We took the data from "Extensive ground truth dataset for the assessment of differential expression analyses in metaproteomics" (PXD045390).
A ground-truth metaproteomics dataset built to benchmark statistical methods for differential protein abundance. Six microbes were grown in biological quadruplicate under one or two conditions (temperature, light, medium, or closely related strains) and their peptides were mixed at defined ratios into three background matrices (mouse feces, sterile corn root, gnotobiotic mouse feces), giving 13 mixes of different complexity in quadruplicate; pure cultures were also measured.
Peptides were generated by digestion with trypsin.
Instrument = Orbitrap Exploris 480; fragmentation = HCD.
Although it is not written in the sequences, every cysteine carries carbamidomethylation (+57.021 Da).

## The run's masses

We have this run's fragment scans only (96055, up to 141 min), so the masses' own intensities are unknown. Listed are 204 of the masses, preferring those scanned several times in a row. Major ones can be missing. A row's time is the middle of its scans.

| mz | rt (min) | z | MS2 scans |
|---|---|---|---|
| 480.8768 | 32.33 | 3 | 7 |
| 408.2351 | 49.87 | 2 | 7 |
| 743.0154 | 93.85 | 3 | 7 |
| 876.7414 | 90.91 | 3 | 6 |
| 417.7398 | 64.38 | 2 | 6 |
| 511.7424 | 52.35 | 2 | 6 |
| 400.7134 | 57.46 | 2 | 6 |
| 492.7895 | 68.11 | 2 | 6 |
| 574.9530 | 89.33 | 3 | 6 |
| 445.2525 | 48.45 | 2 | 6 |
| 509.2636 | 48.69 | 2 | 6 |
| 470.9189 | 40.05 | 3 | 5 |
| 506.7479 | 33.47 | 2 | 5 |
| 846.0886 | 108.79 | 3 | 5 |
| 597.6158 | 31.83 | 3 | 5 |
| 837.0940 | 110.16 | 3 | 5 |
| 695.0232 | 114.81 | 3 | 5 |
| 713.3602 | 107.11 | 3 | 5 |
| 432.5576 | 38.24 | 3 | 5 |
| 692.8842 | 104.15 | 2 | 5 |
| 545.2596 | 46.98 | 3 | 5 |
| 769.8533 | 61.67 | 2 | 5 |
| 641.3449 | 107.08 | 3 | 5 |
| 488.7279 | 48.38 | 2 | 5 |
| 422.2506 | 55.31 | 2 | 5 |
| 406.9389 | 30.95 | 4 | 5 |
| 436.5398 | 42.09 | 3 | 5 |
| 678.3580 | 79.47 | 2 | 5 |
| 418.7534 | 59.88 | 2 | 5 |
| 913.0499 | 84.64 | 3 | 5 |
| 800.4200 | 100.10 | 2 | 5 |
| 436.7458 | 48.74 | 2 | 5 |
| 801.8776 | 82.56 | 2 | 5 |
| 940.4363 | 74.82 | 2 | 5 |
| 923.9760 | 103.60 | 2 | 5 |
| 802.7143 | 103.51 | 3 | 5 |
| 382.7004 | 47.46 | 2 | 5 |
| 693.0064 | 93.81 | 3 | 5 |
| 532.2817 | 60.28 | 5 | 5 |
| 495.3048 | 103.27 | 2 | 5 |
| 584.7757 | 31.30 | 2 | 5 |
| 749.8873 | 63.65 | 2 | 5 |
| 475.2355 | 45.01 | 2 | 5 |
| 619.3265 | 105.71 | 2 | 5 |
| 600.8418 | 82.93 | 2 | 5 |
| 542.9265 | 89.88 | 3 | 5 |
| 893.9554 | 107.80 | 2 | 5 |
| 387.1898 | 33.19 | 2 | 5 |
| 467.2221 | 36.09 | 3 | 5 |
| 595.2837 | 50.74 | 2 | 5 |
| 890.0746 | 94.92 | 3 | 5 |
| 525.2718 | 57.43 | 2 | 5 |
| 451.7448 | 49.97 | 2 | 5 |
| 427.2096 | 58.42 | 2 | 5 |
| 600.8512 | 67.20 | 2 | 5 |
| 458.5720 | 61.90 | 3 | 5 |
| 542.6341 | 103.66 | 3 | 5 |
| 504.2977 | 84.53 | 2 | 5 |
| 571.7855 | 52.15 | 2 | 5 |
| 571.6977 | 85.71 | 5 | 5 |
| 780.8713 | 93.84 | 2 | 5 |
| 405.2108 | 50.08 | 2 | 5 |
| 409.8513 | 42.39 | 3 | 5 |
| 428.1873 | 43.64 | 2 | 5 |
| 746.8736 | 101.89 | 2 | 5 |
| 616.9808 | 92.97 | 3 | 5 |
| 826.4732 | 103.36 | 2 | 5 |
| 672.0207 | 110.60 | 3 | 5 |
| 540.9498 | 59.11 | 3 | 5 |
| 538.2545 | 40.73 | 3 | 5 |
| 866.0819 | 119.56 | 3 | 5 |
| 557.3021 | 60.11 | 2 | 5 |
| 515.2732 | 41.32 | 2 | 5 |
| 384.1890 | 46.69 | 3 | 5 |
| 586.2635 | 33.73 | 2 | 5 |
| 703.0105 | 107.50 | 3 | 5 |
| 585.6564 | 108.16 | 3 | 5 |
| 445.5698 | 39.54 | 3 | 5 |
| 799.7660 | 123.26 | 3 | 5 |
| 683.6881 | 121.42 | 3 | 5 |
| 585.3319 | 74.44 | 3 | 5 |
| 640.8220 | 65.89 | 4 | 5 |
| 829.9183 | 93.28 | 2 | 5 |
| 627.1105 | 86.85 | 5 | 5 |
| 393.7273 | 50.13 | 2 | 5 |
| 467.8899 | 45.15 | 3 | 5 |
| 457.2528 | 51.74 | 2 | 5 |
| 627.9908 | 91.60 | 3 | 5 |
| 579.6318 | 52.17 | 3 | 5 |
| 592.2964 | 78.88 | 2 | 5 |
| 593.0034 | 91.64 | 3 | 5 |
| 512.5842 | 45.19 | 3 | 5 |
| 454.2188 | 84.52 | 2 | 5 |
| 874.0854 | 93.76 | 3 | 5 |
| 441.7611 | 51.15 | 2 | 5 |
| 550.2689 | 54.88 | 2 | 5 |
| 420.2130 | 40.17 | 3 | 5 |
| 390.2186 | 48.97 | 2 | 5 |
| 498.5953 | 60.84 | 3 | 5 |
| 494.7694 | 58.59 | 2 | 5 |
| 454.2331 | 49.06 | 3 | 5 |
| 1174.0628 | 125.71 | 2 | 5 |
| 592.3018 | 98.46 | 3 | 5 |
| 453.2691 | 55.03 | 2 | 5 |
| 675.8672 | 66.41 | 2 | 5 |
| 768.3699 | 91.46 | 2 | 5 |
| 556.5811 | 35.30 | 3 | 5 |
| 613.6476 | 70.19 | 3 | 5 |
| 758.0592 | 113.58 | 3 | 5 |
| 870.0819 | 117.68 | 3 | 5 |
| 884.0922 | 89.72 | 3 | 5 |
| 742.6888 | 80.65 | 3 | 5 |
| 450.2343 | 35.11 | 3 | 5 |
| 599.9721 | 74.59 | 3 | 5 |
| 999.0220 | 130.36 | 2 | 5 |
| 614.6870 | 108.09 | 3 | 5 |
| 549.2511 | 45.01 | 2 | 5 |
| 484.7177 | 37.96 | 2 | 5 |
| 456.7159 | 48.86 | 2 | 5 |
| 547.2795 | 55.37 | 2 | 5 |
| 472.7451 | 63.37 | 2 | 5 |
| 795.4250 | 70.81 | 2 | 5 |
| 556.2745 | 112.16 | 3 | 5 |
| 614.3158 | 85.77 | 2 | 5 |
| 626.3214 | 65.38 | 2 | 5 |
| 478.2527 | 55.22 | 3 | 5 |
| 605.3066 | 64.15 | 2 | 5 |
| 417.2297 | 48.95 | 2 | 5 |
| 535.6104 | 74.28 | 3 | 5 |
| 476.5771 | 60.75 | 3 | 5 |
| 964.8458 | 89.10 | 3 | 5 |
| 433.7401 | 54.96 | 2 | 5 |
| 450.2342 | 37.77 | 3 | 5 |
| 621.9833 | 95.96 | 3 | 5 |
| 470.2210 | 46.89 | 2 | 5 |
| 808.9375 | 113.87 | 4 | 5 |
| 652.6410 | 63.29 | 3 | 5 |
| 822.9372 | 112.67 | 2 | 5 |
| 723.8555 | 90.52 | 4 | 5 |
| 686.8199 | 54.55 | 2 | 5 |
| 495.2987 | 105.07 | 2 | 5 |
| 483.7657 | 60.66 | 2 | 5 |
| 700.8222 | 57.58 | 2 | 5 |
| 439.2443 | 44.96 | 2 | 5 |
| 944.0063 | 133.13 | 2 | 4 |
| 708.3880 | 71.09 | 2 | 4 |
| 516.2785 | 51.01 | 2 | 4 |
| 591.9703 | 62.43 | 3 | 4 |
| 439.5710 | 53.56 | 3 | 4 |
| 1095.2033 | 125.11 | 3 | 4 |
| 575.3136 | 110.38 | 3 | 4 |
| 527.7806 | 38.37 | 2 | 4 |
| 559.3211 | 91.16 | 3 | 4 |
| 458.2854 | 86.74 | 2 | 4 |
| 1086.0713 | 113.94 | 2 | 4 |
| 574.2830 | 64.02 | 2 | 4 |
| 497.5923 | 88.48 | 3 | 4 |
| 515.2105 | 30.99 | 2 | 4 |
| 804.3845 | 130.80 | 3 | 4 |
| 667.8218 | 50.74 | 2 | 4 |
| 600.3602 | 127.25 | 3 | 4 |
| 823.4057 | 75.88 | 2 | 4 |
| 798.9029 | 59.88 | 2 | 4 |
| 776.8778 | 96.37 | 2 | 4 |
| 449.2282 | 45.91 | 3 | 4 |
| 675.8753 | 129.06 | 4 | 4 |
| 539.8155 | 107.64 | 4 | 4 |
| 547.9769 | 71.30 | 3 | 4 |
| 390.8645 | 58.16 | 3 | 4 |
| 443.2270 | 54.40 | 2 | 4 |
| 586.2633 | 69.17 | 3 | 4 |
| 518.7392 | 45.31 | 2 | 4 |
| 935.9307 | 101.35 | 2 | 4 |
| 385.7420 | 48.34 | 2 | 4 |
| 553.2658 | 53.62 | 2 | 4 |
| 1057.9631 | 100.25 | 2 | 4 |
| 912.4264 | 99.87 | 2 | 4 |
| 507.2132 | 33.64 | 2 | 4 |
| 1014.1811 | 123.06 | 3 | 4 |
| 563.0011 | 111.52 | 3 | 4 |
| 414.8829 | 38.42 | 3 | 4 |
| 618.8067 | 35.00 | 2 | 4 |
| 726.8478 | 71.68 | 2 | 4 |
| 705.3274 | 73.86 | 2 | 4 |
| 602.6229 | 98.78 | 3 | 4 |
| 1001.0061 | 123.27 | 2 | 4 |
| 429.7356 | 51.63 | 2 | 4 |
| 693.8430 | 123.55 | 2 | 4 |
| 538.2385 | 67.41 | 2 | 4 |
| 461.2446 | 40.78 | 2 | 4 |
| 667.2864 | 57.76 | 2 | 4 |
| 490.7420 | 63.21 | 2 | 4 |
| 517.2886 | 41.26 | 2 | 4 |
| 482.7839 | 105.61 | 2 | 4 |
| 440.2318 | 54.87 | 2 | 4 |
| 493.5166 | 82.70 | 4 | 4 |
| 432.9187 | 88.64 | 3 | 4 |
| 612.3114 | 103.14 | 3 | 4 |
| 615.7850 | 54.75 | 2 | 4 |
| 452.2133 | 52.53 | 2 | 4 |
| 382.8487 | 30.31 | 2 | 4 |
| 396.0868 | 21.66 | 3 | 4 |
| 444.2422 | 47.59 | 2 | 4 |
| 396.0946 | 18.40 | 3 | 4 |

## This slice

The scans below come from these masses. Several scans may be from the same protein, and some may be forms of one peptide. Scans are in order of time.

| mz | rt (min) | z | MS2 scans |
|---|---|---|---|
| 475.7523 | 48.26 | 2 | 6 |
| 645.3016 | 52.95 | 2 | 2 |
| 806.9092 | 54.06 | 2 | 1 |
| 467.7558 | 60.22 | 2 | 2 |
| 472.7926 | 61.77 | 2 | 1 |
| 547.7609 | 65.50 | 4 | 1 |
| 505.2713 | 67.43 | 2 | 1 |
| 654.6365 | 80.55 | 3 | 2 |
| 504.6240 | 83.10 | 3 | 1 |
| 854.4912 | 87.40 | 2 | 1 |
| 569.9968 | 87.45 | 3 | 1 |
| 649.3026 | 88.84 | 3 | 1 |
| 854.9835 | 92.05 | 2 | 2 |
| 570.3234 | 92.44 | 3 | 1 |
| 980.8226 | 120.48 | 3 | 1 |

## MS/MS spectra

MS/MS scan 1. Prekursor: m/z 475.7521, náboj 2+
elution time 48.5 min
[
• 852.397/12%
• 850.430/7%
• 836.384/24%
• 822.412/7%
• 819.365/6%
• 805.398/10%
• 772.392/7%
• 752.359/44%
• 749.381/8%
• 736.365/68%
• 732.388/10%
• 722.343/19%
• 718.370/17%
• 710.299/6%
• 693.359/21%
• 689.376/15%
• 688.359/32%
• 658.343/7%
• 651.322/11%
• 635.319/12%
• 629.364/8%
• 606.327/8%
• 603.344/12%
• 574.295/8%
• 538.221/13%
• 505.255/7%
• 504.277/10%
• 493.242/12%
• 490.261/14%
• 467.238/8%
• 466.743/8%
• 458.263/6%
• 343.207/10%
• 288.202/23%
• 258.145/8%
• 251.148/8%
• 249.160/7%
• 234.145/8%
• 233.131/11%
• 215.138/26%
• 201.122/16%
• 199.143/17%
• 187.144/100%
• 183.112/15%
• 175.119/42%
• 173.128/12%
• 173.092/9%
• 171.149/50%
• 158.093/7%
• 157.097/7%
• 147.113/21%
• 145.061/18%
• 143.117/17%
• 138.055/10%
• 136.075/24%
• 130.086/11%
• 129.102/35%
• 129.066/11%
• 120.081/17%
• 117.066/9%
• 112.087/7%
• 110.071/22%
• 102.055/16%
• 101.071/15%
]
Candidate sequences:
1) SGLSIAQM(+15.99)K [probable, 90%]
2) TLTMNGVSK [unlikely, 5%]
Ion assignments, assuming the first: 101.07 imm Q | 117.07 a2 | 129.10 y1-H2O | 130.09 y1-NH3 | 145.06 b2 | 147.11 y1 | 258.15 b3 | 458.26 b5 | 466.74 precursor-H2O++ | 467.24 precursor-NH3++ | 493.24 y4 | 606.33 y5 | 629.36 y6-CH4SO | 693.36 y6

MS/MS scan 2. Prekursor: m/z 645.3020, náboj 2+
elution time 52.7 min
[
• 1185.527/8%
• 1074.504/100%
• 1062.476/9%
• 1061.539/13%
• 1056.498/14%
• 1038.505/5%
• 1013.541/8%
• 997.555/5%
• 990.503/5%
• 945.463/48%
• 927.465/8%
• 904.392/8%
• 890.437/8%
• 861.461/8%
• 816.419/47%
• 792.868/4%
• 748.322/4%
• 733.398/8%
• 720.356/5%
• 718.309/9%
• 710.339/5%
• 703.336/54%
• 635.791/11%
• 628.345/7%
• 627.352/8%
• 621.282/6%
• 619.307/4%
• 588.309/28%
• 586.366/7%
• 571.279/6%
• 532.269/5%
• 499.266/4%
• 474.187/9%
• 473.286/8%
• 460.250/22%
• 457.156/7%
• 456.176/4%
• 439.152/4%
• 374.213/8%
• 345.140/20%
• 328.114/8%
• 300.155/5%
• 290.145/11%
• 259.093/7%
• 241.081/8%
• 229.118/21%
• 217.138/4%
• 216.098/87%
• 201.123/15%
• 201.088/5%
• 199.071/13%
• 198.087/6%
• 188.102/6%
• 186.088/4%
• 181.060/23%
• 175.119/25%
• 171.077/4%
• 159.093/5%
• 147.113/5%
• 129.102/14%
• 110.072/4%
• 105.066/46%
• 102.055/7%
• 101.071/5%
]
Candidate sequences:
1) SQEELDQGLDR [confident, 99%]
Ion assignments: 101.07 imm Q | 102.06 imm E | 175.12 y1 | 186.09 internal-QG | 188.10 a2 | 198.09 b2-H2O | 199.07 b2-NH3 | 216.10 b2 | 241.08 internal-EE-H2O | 259.09 internal-EE | 290.15 y2 | 328.11 b3-NH3 | 345.14 b3 | 456.18 b4-H2O | 457.16 b4-NH3 | 460.25 y4 | 474.19 b4 | 571.28 y5-NH3 | 588.31 y5 | 703.34 y6 | 816.42 y7 | 945.46 y8 | 1056.50 y9-H2O | 1074.50 y9 | 1185.53 y10-NH3
Probably co-isolated: VEAEQM(+15.99)IVQAR, charge 2, m/z 645.33; its peaks: 229.12 b2 | 300.16 b3 | 374.21 y3 | 586.37 y5 | 733.40 y6 | 861.46 y7 | 990.50 y8 | 1061.54 y9

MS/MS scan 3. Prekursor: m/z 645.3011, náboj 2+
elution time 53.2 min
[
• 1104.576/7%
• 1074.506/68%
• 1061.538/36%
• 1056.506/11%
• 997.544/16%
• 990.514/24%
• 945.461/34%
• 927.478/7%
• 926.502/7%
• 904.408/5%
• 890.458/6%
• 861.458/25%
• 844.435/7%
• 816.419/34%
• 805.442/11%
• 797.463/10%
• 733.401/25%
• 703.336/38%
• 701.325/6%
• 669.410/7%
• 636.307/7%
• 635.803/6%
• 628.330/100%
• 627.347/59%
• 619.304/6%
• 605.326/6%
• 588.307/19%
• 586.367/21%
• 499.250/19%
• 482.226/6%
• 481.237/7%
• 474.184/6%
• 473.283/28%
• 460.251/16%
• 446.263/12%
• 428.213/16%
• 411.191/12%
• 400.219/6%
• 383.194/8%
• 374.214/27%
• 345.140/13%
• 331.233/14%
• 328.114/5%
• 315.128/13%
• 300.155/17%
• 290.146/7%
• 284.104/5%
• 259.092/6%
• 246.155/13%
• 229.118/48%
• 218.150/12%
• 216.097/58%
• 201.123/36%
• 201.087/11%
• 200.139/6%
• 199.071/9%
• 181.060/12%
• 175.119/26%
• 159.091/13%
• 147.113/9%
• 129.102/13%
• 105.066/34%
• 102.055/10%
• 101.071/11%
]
The same precursor as scan 2 and at about the same time. Shared peaks include that scan's y1, y2, y4, y5, y6, y7, y8 and y9.
Candidate sequences:
1) SQEELDQGLDR [confident, 99%]
Ion assignments: 101.07 imm Q | 102.06 imm E | 175.12 y1 | 199.07 b2-NH3 | 216.10 b2 | 290.15 y2 | 328.11 b3-NH3 | 345.14 b3 | 460.25 y4 | 474.18 b4 | 588.31 y5 | 703.34 y6 | 816.42 y7 | 945.46 y8 | 1074.51 y9
Probably co-isolated: VEAEQM(+15.99)IVQAR, charge 2, m/z 645.33; its peaks: 229.12 b2 | 246.16 y2 | 300.16 b3 | 374.21 y3 | 473.28 y4 | 586.37 y5 | 733.40 y6 | 861.46 y7 | 1061.54 y9

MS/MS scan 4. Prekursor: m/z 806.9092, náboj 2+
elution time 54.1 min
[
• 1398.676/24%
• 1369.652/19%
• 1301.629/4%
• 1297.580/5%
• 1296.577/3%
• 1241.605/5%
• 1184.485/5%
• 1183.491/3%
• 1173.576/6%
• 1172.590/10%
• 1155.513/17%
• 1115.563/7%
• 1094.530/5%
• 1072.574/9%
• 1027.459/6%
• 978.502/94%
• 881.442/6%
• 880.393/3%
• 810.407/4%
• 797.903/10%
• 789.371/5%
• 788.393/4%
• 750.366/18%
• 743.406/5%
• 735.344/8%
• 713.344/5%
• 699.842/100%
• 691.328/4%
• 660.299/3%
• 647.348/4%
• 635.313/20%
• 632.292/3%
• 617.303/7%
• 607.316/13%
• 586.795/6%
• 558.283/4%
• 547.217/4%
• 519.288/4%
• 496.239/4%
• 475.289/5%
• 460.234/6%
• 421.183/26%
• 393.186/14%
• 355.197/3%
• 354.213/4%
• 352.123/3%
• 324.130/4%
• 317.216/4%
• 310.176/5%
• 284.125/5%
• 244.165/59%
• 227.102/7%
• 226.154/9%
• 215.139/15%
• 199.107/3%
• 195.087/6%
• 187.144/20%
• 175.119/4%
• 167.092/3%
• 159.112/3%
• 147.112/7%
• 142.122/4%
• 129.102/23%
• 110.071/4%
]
Candidate sequences:
1) ITPEGHPAYQFQPK [confident, 99%]
Ion assignments: 110.07 imm H | 129.10 y1-H2O | 147.11 y1 | 167.09 internal-GH-CO | 187.14 a2 | 195.09 internal-GH | 199.11 internal-TP | 215.14 b2 | 226.15 y2-H2O | 227.10 internal-PE | 244.17 y2 | 284.13 internal-PEG | 324.13 internal-EGH | 354.21 y3-H2O | 355.20 y3-NH3 | 421.18 internal-PEGH | 519.29 y4 | 558.28 y9++ | 586.80 y10++ | 607.32 a6 | 617.30 b6-H2O | 635.31 b6 | 647.35 y5 | 691.33 y12-NH3++ | 699.84 y12++ | 735.34 internal-PAYQFQ | 750.37 y13++ | 797.90 precursor-H2O++ | 810.41 y6 | 881.44 y7 | 978.50 y8 | 1094.53 b10 | 1115.56 y9 | 1172.59 y10 | 1301.63 y11 | 1369.65 b12 | 1398.68 y12

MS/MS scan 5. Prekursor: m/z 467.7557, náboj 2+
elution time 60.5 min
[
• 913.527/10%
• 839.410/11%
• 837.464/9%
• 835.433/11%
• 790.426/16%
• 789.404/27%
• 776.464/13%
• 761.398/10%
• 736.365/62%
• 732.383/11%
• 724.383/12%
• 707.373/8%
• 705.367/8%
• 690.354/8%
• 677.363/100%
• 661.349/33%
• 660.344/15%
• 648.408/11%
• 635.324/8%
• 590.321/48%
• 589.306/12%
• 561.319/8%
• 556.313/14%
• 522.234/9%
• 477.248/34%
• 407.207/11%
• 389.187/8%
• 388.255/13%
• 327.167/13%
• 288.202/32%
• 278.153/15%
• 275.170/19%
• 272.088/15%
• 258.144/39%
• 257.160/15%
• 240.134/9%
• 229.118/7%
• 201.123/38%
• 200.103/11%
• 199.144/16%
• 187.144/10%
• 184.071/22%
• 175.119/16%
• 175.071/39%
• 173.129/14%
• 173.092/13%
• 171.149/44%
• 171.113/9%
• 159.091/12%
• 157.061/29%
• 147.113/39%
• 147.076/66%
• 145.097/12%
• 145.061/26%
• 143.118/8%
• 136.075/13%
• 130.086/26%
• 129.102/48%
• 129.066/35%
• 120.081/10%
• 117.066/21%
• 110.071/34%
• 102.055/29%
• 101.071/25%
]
Against scan 1, this peptide measures about 15.99 Da lighter. Recurring here: that scan's b2, b3 and y1. Shifted by that mass: that scan's y4 to 477.25, y6 to 677.36.
Candidate sequences:
1) SGLSIAQMK [confident, 99%]
Ion assignments: 101.07 imm Q | 117.07 a2 | 129.10 y1-H2O | 130.09 y1-NH3 | 145.06 b2 | 147.11 y1 | 240.13 b3-H2O | 258.14 b3 | 278.15 y2 | 327.17 b4-H2O | 389.19 y3-NH3 | 477.25 y4 | 677.36 y6
Probably co-isolated: SSDPTHQFLIQK, charge 3, m/z 467.58; its peaks: 175.07 b2 | 275.17 y2 | 388.26 y3 | 648.41 y5 | 776.46 y6 | 913.53 y7

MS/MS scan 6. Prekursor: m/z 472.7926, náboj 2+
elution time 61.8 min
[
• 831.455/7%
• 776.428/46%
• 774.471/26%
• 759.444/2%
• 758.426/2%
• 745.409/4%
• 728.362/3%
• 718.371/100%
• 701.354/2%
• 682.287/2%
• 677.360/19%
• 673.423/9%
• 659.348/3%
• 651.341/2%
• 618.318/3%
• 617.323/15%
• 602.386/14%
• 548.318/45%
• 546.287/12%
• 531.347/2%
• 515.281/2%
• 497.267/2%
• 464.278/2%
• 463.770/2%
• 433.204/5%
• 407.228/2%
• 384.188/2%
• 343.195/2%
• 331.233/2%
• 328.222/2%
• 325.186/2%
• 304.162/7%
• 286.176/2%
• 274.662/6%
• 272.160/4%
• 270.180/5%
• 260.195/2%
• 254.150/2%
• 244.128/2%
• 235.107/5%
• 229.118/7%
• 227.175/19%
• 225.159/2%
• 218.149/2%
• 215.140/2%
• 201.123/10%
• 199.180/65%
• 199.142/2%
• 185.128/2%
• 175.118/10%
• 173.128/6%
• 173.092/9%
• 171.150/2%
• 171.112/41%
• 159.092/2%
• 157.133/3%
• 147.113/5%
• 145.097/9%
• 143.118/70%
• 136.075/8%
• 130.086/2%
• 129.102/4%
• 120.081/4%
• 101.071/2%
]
Candidate sequences:
1) AVTAASLAIK [confident, 99%]
Ion assignments: 129.10 y1-H2O | 130.09 y1-NH3 | 143.12 a2 | 147.11 y1 | 171.11 b2 | 244.13 internal-TAA | 254.15 b3-H2O | 260.20 y2 | 272.16 b3 | 325.19 b4-H2O | 331.23 y3 | 343.20 b4 | 464.28 precursor-NH3++ | 531.35 y5 | 602.39 y6 | 673.42 y7 | 774.47 y8
Probably co-isolated: LITALEER, charge 2, m/z 472.77; its peaks: 175.12 y1 | 227.18 b2 | 304.16 y2 | 328.22 b3 | 433.20 y3 | 546.29 y4 | 617.32 y5 | 718.37 y6 | 831.46 y7

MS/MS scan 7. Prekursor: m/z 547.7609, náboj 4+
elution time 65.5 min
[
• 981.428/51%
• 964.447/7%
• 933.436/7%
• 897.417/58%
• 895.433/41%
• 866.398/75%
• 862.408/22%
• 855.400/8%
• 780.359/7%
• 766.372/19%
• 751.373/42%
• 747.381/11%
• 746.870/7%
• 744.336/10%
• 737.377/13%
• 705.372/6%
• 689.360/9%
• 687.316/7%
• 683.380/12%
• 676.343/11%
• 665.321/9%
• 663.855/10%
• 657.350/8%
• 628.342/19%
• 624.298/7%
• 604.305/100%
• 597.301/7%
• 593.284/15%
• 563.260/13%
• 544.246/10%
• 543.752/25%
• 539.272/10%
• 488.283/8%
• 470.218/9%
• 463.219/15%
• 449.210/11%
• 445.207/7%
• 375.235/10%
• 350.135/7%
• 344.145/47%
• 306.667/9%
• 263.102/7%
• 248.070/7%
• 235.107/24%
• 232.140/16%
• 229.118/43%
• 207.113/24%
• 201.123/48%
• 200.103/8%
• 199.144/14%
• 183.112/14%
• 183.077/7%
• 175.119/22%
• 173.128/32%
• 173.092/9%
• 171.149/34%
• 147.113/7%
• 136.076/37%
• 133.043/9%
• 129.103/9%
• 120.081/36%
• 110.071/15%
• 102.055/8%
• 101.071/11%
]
Candidate sequences:
1) QPLPGHANGMVFSAYDRDGR [probable, 90%]
Ion assignments: 101.07 a1 | 110.07 imm H | 120.08 imm F | 136.08 imm Y | 175.12 y1 | 232.14 y2 | 306.67 b6-H2O++ | 463.22 y17++++ | 470.22 y8++ | 543.75 y9++ | 593.28 y10++ | 687.32 y12++ | 744.34 y13++
Probably co-isolated: LDDFGGDISR, charge 2, m/z 547.76; its peaks: 229.12 b2 | 344.15 b3 | 375.24 y3 | 604.31 y6 | 751.37 y7 | 866.40 y8 | 981.43 y9

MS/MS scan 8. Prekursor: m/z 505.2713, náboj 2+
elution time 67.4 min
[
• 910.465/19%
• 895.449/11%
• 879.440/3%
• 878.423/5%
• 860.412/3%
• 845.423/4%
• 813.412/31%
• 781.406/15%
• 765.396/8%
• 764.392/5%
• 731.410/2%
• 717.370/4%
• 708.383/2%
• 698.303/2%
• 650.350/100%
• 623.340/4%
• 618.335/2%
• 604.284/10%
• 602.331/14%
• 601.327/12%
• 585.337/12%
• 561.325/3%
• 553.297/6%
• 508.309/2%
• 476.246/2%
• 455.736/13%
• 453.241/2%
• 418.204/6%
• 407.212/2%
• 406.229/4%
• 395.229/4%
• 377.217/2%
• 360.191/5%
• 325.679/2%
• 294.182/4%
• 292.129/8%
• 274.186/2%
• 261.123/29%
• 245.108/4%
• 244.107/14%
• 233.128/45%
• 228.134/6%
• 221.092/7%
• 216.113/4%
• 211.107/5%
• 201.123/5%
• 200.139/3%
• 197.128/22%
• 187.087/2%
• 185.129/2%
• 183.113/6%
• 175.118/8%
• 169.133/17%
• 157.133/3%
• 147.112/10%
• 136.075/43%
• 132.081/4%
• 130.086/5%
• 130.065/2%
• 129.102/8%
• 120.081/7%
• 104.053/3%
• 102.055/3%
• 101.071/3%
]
Candidate sequences:
1) VPYPFSTAK [confident, 99%]
Ion assignments: 120.08 imm F | 129.10 y1-H2O | 130.09 y1-NH3 | 136.08 imm Y | 147.11 y1 | 169.13 a2 | 197.13 b2 | 200.14 y2-H2O | 201.12 y2-NH3 | 233.13 internal-PY-CO | 261.12 internal-PY | 325.68 y6++ | 360.19 b3 | 406.23 y4 | 407.21 y7++ | 455.74 y8++ | 553.30 y5 | 650.35 y6 | 813.41 y7 | 845.42 b8-H2O | 910.47 y8
Probably co-isolated: YGAIWGADR, charge 2, m/z 504.75; its peaks: 175.12 y1 | 221.09 b2 | 292.13 b3 | 418.20 y4 | 604.28 y5 | 717.37 y6

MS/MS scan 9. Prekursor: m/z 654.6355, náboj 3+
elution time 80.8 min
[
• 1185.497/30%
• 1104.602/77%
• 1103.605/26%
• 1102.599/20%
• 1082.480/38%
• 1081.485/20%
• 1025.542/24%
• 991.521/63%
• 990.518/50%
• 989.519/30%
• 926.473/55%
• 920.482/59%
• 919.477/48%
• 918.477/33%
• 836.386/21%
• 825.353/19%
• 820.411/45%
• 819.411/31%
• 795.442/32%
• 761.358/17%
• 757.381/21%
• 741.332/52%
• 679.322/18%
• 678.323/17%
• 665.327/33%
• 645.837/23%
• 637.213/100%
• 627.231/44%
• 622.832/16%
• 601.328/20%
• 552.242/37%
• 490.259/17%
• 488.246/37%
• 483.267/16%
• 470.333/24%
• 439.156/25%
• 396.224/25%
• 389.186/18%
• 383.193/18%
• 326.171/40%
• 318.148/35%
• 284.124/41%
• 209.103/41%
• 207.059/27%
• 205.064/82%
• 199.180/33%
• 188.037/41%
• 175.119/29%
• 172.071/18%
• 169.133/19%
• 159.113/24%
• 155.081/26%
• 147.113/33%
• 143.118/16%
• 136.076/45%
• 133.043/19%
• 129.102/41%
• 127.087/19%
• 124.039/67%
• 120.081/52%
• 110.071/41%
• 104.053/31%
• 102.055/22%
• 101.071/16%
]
Candidate sequences:
1) GDGQHFVPLDACIETM(+15.99)R [probable, 90%]
Ion assignments: 101.07 imm Q | 102.06 imm E | 104.05 imm M | 110.07 imm H | 120.08 imm F | 133.04 imm C(cam) | 175.12 y1 | 488.25 y4-CH4SO | 552.24 y4 | 601.33 y5-CH4SO | 665.33 y5 | 741.33 b7 | 761.36 y6-CH4SO | 825.35 y6
Probably co-isolated: GM(+15.99)LAVDLVESEK, charge 2, m/z 653.83; its peaks: 147.11 y1 | 205.06 b2 | 318.15 b3 | 389.19 b4 | 819.41 y7 | 918.48 y8 | 989.52 y9 | 1102.60 y10

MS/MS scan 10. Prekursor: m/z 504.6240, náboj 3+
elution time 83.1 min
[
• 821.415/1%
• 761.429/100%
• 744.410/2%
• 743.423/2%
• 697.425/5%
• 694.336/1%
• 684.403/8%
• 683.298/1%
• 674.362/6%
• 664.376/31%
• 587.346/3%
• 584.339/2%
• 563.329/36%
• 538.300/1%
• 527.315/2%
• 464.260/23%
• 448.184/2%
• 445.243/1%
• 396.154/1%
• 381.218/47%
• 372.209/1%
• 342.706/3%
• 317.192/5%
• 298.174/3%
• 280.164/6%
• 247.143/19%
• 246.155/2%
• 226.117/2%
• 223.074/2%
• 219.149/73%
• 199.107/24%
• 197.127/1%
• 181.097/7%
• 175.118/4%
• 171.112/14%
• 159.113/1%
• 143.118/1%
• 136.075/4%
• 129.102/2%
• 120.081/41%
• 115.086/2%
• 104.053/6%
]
Candidate sequences:
1) GLKVEGIMPGGLNVK [probable, 85%]
Ion assignments: 104.05 imm M | 129.10 y1-H2O | 143.12 a2 | 171.11 b2 | 342.71 y7++ | 527.32 b5 | 584.34 b6 | 587.35 y6 | 684.40 y7 | 697.43 b7
Probably co-isolated: FVPTVFAAR, charge 2, m/z 504.29; its peaks: 175.12 y1 | 246.16 y2 | 247.14 b2 | 317.19 y3 | 445.24 b4 | 464.26 y4 | 563.33 y5 | 664.38 y6 | 761.43 y7

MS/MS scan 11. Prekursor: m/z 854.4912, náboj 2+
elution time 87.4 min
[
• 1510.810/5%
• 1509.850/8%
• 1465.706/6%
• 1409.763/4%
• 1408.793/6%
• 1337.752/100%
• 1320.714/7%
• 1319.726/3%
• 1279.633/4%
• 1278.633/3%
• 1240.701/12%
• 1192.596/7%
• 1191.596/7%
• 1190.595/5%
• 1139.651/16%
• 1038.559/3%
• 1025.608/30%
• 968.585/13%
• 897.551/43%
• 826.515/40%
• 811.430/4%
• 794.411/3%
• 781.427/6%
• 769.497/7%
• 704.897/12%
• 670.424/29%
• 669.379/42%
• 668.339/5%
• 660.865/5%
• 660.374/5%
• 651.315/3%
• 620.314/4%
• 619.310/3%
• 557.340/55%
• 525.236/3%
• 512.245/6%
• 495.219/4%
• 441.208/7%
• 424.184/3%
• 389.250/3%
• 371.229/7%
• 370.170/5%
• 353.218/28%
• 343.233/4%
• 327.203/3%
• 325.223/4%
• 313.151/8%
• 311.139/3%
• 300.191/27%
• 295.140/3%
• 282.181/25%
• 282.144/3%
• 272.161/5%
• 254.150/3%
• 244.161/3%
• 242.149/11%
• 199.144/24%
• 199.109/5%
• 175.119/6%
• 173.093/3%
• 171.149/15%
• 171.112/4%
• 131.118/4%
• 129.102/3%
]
Candidate sequences:
1) VVTAPTNGAAGVIPATIR [confident, 99%]
Ion assignments: 171.11 internal-PT-CO | 171.15 a2 | 173.09 internal-TA | 175.12 y1 | 199.11 internal-PT | 199.14 b2 | 254.15 internal-VTA-H2O | 272.16 internal-VTA | 282.18 b3-H2O | 295.14 internal-PTN-H2O | 300.19 b3 | 313.15 internal-PTN | 343.23 a4 | 353.22 b4-H2O | 370.17 internal-PTNG | 371.23 b4 | 389.25 y3 | 441.21 internal-PTNGA | 512.25 internal-PTNGAA | 557.34 y5 | 660.37 y14-H2O++ | 660.87 y14-NH3++ | 669.38 y14++ | 670.42 y6 | 704.90 y15++ | 769.50 y7 | 811.43 b9 | 826.52 y8 | 897.55 y9 | 968.59 y10 | 1025.61 y11 | 1038.56 b12 | 1139.65 y12 | 1240.70 y13 | 1319.73 b15 | 1320.71 y14-NH3 | 1337.75 y14 | 1408.79 y15 | 1509.85 y16

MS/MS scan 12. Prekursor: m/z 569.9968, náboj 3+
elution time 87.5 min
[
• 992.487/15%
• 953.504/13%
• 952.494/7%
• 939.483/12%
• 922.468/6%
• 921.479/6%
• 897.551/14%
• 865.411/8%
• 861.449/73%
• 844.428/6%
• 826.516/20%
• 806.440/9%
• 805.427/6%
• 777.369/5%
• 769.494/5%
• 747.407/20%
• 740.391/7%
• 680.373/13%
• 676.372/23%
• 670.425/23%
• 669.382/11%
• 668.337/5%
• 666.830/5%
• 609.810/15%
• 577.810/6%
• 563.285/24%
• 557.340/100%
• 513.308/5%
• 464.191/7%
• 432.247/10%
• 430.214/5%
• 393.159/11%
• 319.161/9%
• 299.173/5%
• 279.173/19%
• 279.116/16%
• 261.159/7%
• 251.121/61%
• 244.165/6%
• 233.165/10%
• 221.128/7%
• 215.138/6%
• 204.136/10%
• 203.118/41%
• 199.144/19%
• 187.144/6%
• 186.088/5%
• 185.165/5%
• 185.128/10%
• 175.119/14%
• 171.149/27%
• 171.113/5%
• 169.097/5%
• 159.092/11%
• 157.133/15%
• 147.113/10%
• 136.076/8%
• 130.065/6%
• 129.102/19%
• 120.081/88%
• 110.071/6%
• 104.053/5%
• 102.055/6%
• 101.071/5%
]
The same neutral mass as scan 11, at another charge and at about the same time. The peaks in common include scan 11's b2, y1, y5, y6, y7, y8, y9 and y14++.
Candidate sequences:
1) VVTAPTNGAAGVIPATIR [confident, 99%]
Ion assignments: 171.15 a2 | 175.12 y1 | 199.14 b2 | 279.17 y5++ | 299.17 internal-AAGV | 513.31 y11++ | 557.34 y5 | 669.38 y14++ | 670.43 y6 | 740.39 b8 | 769.49 y7 | 826.52 y8 | 897.55 y9 | 921.48 b11-H2O | 922.47 b11-NH3 | 939.48 b11
Probably co-isolated: FMNAIMLDGK, charge 2, m/z 570.28; its peaks: 147.11 y1 | 204.14 y2 | 279.12 b2 | 319.16 y3 | 393.16 b3 | 432.25 y4 | 563.29 y5 | 676.37 y6 | 747.41 y7 | 861.45 y8 | 992.49 y9

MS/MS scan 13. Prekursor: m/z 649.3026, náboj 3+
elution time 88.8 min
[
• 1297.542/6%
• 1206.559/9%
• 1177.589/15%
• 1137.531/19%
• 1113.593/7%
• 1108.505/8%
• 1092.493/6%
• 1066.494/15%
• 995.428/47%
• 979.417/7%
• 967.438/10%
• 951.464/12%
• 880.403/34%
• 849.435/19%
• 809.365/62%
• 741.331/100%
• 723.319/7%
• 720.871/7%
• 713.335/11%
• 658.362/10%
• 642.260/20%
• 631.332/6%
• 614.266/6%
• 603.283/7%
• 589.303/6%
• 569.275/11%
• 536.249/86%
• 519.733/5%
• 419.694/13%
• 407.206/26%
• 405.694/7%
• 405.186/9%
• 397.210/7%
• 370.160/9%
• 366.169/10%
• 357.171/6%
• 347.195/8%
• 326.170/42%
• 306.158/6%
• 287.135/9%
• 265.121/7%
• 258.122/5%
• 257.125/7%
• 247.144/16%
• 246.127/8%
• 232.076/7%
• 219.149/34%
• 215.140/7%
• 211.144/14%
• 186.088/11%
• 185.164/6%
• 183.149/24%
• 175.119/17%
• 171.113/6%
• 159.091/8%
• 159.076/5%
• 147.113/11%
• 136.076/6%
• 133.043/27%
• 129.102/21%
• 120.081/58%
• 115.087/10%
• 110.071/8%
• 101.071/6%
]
Relative to scan 9, the neutral mass is about 16.00 Da lighter. Recurring here: scan 9's b7 and y1. Moved by the same mass: scan 9's y4 to 536.25, y6 to 809.37.
Candidate sequences:
1) GDGQHFVPLDACIETMR [confident, 99%]
Ion assignments: 101.07 imm Q | 110.07 imm H | 120.08 imm F | 133.04 imm C(cam) | 175.12 y1 | 183.15 internal-PL-CO | 186.09 internal-GQ | 211.14 internal-PL | 219.15 internal-FV-CO | 232.08 internal-AC | 247.14 internal-FV | 306.16 y2 | 326.17 internal-PLD | 397.21 internal-PLDA | 405.19 y6++ | 407.21 y3 | 419.69 b8++ | 536.25 y4 | 569.28 b11++ | 603.28 y10++ | 614.27 a6 | 642.26 b6 | 713.34 a7 | 723.32 b7-H2O | 741.33 b7 | 809.37 y6 | 880.40 y7 | 951.46 b9 | 995.43 y8 | 1066.49 b10 | 1108.51 y9 | 1137.53 b11

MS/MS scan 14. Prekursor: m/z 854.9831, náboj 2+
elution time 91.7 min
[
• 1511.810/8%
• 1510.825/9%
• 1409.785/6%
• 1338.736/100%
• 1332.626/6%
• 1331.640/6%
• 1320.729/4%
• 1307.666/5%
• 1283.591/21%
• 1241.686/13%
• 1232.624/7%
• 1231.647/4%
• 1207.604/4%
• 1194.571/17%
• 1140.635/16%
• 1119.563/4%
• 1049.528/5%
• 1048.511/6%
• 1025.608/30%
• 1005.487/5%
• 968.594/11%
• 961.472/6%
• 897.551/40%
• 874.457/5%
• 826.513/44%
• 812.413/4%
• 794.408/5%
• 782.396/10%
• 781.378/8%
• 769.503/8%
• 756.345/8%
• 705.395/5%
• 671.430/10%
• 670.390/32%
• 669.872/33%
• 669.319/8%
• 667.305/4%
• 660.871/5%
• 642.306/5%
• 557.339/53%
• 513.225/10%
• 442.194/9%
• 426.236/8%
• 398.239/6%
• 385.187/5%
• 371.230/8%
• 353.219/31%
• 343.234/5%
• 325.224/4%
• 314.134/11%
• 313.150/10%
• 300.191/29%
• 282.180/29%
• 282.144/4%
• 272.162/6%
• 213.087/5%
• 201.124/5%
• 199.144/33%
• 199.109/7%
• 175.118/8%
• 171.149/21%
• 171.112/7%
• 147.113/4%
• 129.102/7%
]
Against scan 12, the neutral mass is about 0.98 Da heavier. Shared peaks include that scan's b2, y1, y5, y7, y8 and y9. Shifted by that mass, divided by the ion's charge: that scan's y14++ to 669.87.
Candidate sequences:
1) VVTAPTN(+0.98)GAAGVIPATIR [confident, 99%]
Ion assignments: 171.11 internal-PT-CO | 171.15 a2 | 175.12 y1 | 199.11 internal-PT | 199.14 b2 | 201.12 internal-VT | 272.16 internal-VTA | 282.18 b3-H2O | 300.19 b3 | 314.13 internal-PTN(+0.98) | 343.23 a4 | 353.22 b4-H2O | 371.23 b4 | 442.19 internal-PTN(+0.98)GA | 557.34 y5 | 660.87 y14-H2O++ | 669.87 y14++ | 705.40 y15++ | 769.50 y7 | 794.41 b9-H2O | 812.41 b9 | 826.51 y8 | 897.55 y9 | 968.59 y10 | 1025.61 y11 | 1140.64 y12 | 1241.69 y13 | 1320.73 b15 | 1338.74 y14 | 1409.79 y15 | 1510.83 y16

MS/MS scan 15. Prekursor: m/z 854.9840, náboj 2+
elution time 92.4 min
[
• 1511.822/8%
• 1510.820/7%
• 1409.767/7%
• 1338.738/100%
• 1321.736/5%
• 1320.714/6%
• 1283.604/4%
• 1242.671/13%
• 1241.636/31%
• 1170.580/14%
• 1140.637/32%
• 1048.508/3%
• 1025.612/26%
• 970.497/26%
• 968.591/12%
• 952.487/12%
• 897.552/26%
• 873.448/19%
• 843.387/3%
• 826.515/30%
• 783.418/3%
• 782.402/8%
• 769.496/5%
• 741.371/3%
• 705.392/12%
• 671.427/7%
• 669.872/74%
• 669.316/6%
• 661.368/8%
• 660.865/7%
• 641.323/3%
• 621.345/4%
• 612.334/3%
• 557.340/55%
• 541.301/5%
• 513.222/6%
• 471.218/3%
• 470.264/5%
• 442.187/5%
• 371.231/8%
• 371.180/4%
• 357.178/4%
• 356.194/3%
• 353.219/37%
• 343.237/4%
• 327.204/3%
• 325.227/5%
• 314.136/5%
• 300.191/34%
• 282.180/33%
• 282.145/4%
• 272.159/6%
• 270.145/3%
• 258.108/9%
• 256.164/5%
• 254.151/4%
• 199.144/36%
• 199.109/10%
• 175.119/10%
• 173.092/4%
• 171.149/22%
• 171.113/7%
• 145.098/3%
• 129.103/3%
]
The same precursor as scan 14. The peaks in common include scan 14's y10, y11, y12, y14, y14++, y15, y15++ and y16.
Candidate sequences:
1) VVTAPTN(+0.98)GAAGVIPATIR [confident, 99%]
Ion assignments: 145.10 internal-TA-CO | 171.11 internal-PT-CO | 171.15 a2 | 173.09 internal-TA | 175.12 y1 | 199.11 internal-PT | 199.14 b2 | 254.15 internal-VTA-H2O | 270.15 internal-TAP | 272.16 internal-VTA | 282.18 b3-H2O | 300.19 b3 | 314.14 internal-PTN(+0.98) | 343.24 a4 | 353.22 b4-H2O | 371.23 b4 | 557.34 y5 | 621.35 y13++ | 660.87 y14-H2O++ | 661.37 y14-H2O++ iso1 | 669.87 y14++ | 705.39 y15++ | 741.37 b8 | 769.50 y7 | 826.52 y8 | 897.55 y9 | 968.59 y10 | 1025.61 y11 | 1140.64 y12 | 1320.71 b15 | 1338.74 y14 | 1409.77 y15 | 1510.82 y16 | 1511.82 y16 iso1

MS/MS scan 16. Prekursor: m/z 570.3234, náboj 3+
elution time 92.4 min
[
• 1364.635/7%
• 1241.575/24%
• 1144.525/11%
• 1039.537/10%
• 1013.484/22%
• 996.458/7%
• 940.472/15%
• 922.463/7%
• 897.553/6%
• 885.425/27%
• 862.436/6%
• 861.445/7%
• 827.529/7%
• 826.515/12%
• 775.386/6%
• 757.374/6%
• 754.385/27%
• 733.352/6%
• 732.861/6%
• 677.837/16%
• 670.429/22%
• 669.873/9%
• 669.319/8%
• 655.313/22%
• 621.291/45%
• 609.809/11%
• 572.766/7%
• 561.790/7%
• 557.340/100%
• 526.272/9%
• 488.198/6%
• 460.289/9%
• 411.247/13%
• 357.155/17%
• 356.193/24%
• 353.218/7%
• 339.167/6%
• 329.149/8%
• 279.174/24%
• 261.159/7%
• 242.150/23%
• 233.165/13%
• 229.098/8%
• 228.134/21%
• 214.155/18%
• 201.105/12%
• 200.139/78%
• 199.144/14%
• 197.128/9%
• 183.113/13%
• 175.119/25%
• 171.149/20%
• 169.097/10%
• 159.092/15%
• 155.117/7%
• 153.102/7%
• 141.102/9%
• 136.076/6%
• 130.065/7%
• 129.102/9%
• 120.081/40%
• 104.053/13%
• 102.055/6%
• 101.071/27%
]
The same neutral mass as scan 14, in a different charge state. The peaks in common include scan 14's b2, y1, y5, y8, y9 and y14++.
Candidate sequences:
1) VVTAPTN(+0.98)GAAGVIPATIR [probable, 90%]
Ion assignments: 171.15 a2 | 175.12 y1 | 199.14 b2 | 228.13 internal-AGV | 279.17 y5++ | 353.22 b4-H2O | 460.29 y4 | 557.34 y5 | 669.87 y14++ | 670.43 y6 | 826.52 y8 | 897.55 y9 | 922.46 b11-H2O | 940.47 b11 | 1039.54 b12

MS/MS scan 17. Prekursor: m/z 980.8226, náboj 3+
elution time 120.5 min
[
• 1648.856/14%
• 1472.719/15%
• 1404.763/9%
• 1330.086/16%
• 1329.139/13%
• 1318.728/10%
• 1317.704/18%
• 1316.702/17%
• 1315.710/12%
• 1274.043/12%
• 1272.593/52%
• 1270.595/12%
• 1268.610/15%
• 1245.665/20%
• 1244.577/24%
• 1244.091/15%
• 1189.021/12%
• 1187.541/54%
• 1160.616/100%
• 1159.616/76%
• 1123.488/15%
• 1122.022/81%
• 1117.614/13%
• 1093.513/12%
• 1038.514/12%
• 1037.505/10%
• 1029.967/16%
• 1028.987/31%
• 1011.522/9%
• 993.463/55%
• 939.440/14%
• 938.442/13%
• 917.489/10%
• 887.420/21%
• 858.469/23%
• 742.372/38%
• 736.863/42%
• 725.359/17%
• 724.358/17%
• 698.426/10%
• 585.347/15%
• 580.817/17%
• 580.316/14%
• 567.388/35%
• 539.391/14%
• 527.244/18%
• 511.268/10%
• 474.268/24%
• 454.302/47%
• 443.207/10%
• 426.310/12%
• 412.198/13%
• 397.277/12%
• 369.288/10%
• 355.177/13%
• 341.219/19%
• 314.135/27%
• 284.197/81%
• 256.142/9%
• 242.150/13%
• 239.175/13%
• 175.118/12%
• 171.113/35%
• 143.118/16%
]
Candidate sequences:
1) AVILGLMGEAPDSVDPDRMDGIVDAVER [confident, 99%]
Ion assignments: 143.12 a2 | 171.11 b2 | 175.12 y1 | 284.20 b3 | 369.29 a4 | 397.28 b4 | 426.31 a5 | 454.30 b5 | 474.27 y4 | 539.39 a6 | 567.39 b6 | 698.43 b7 | 736.86 y13++ | 858.47 y8 | 887.42 y16++ | 993.46 y18++ | 1028.99 y19++ | 1093.51 y20++ | 1122.02 y21++ | 1187.54 y22++ | 1244.09 y23++ | 1272.59 y24++ | 1329.14 y25++ | 1472.72 y13
Probably co-isolated: IQGQESVPTAAADPWAGVPASVMQQIASK, charge 3, m/z 979.84; its peaks: 242.15 b2 | 742.37 b7 | 1159.62 y11 | 1268.61 b13 | 1315.71 y13

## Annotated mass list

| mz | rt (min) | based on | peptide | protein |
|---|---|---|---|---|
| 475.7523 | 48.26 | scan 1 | SGLSIAQM(+15.99)K | sdaA |
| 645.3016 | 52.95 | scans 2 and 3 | SQEELDQGLDR | sdaA |
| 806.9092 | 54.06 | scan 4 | ITPEGHPAYQFQPK | sdaA |
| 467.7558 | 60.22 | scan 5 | SGLSIAQMK | sdaA |
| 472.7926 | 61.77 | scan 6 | AVTAASLAIK | sdaA |
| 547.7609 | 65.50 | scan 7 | QPLPGHANGMVFSAYDRDGR | sdaA |
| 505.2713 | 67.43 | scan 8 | VPYPFSTAK | sdaA |
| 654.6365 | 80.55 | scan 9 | GDGQHFVPLDACIETM(+15.99)R | sdaA |
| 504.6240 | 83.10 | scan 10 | GLKVEGIMPGGLNVK | sdaA |
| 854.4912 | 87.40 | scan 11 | VVTAPTNGAAGVIPATIR | sdaA |
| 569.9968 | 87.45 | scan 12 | VVTAPTNGAAGVIPATIR | sdaA |
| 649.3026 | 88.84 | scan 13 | GDGQHFVPLDACIETMR | sdaA |
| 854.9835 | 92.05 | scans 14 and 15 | VVTAPTN(+0.98)GAAGVIPATIR | sdaA |
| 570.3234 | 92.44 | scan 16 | VVTAPTN(+0.98)GAAGVIPATIR | sdaA |
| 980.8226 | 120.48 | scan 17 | AVILGLMGEAPDSVDPDRMDGIVDAVER | sdaA |

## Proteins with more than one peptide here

- Scans 1, 2, 3, 4, 5, 6, 7, 8, 9, 10, 11, 12, 13, 14, 15, 16 and 17: 10 peptides of L-serine dehydratase (sdaA, Q1MG91, Rhizobium johnstonii). These scans cover residues 71-98, 102-115, 124-143, 179-187, 196-204, 213-223, 235-249, 294-311 and 416-442 of its 467 residues.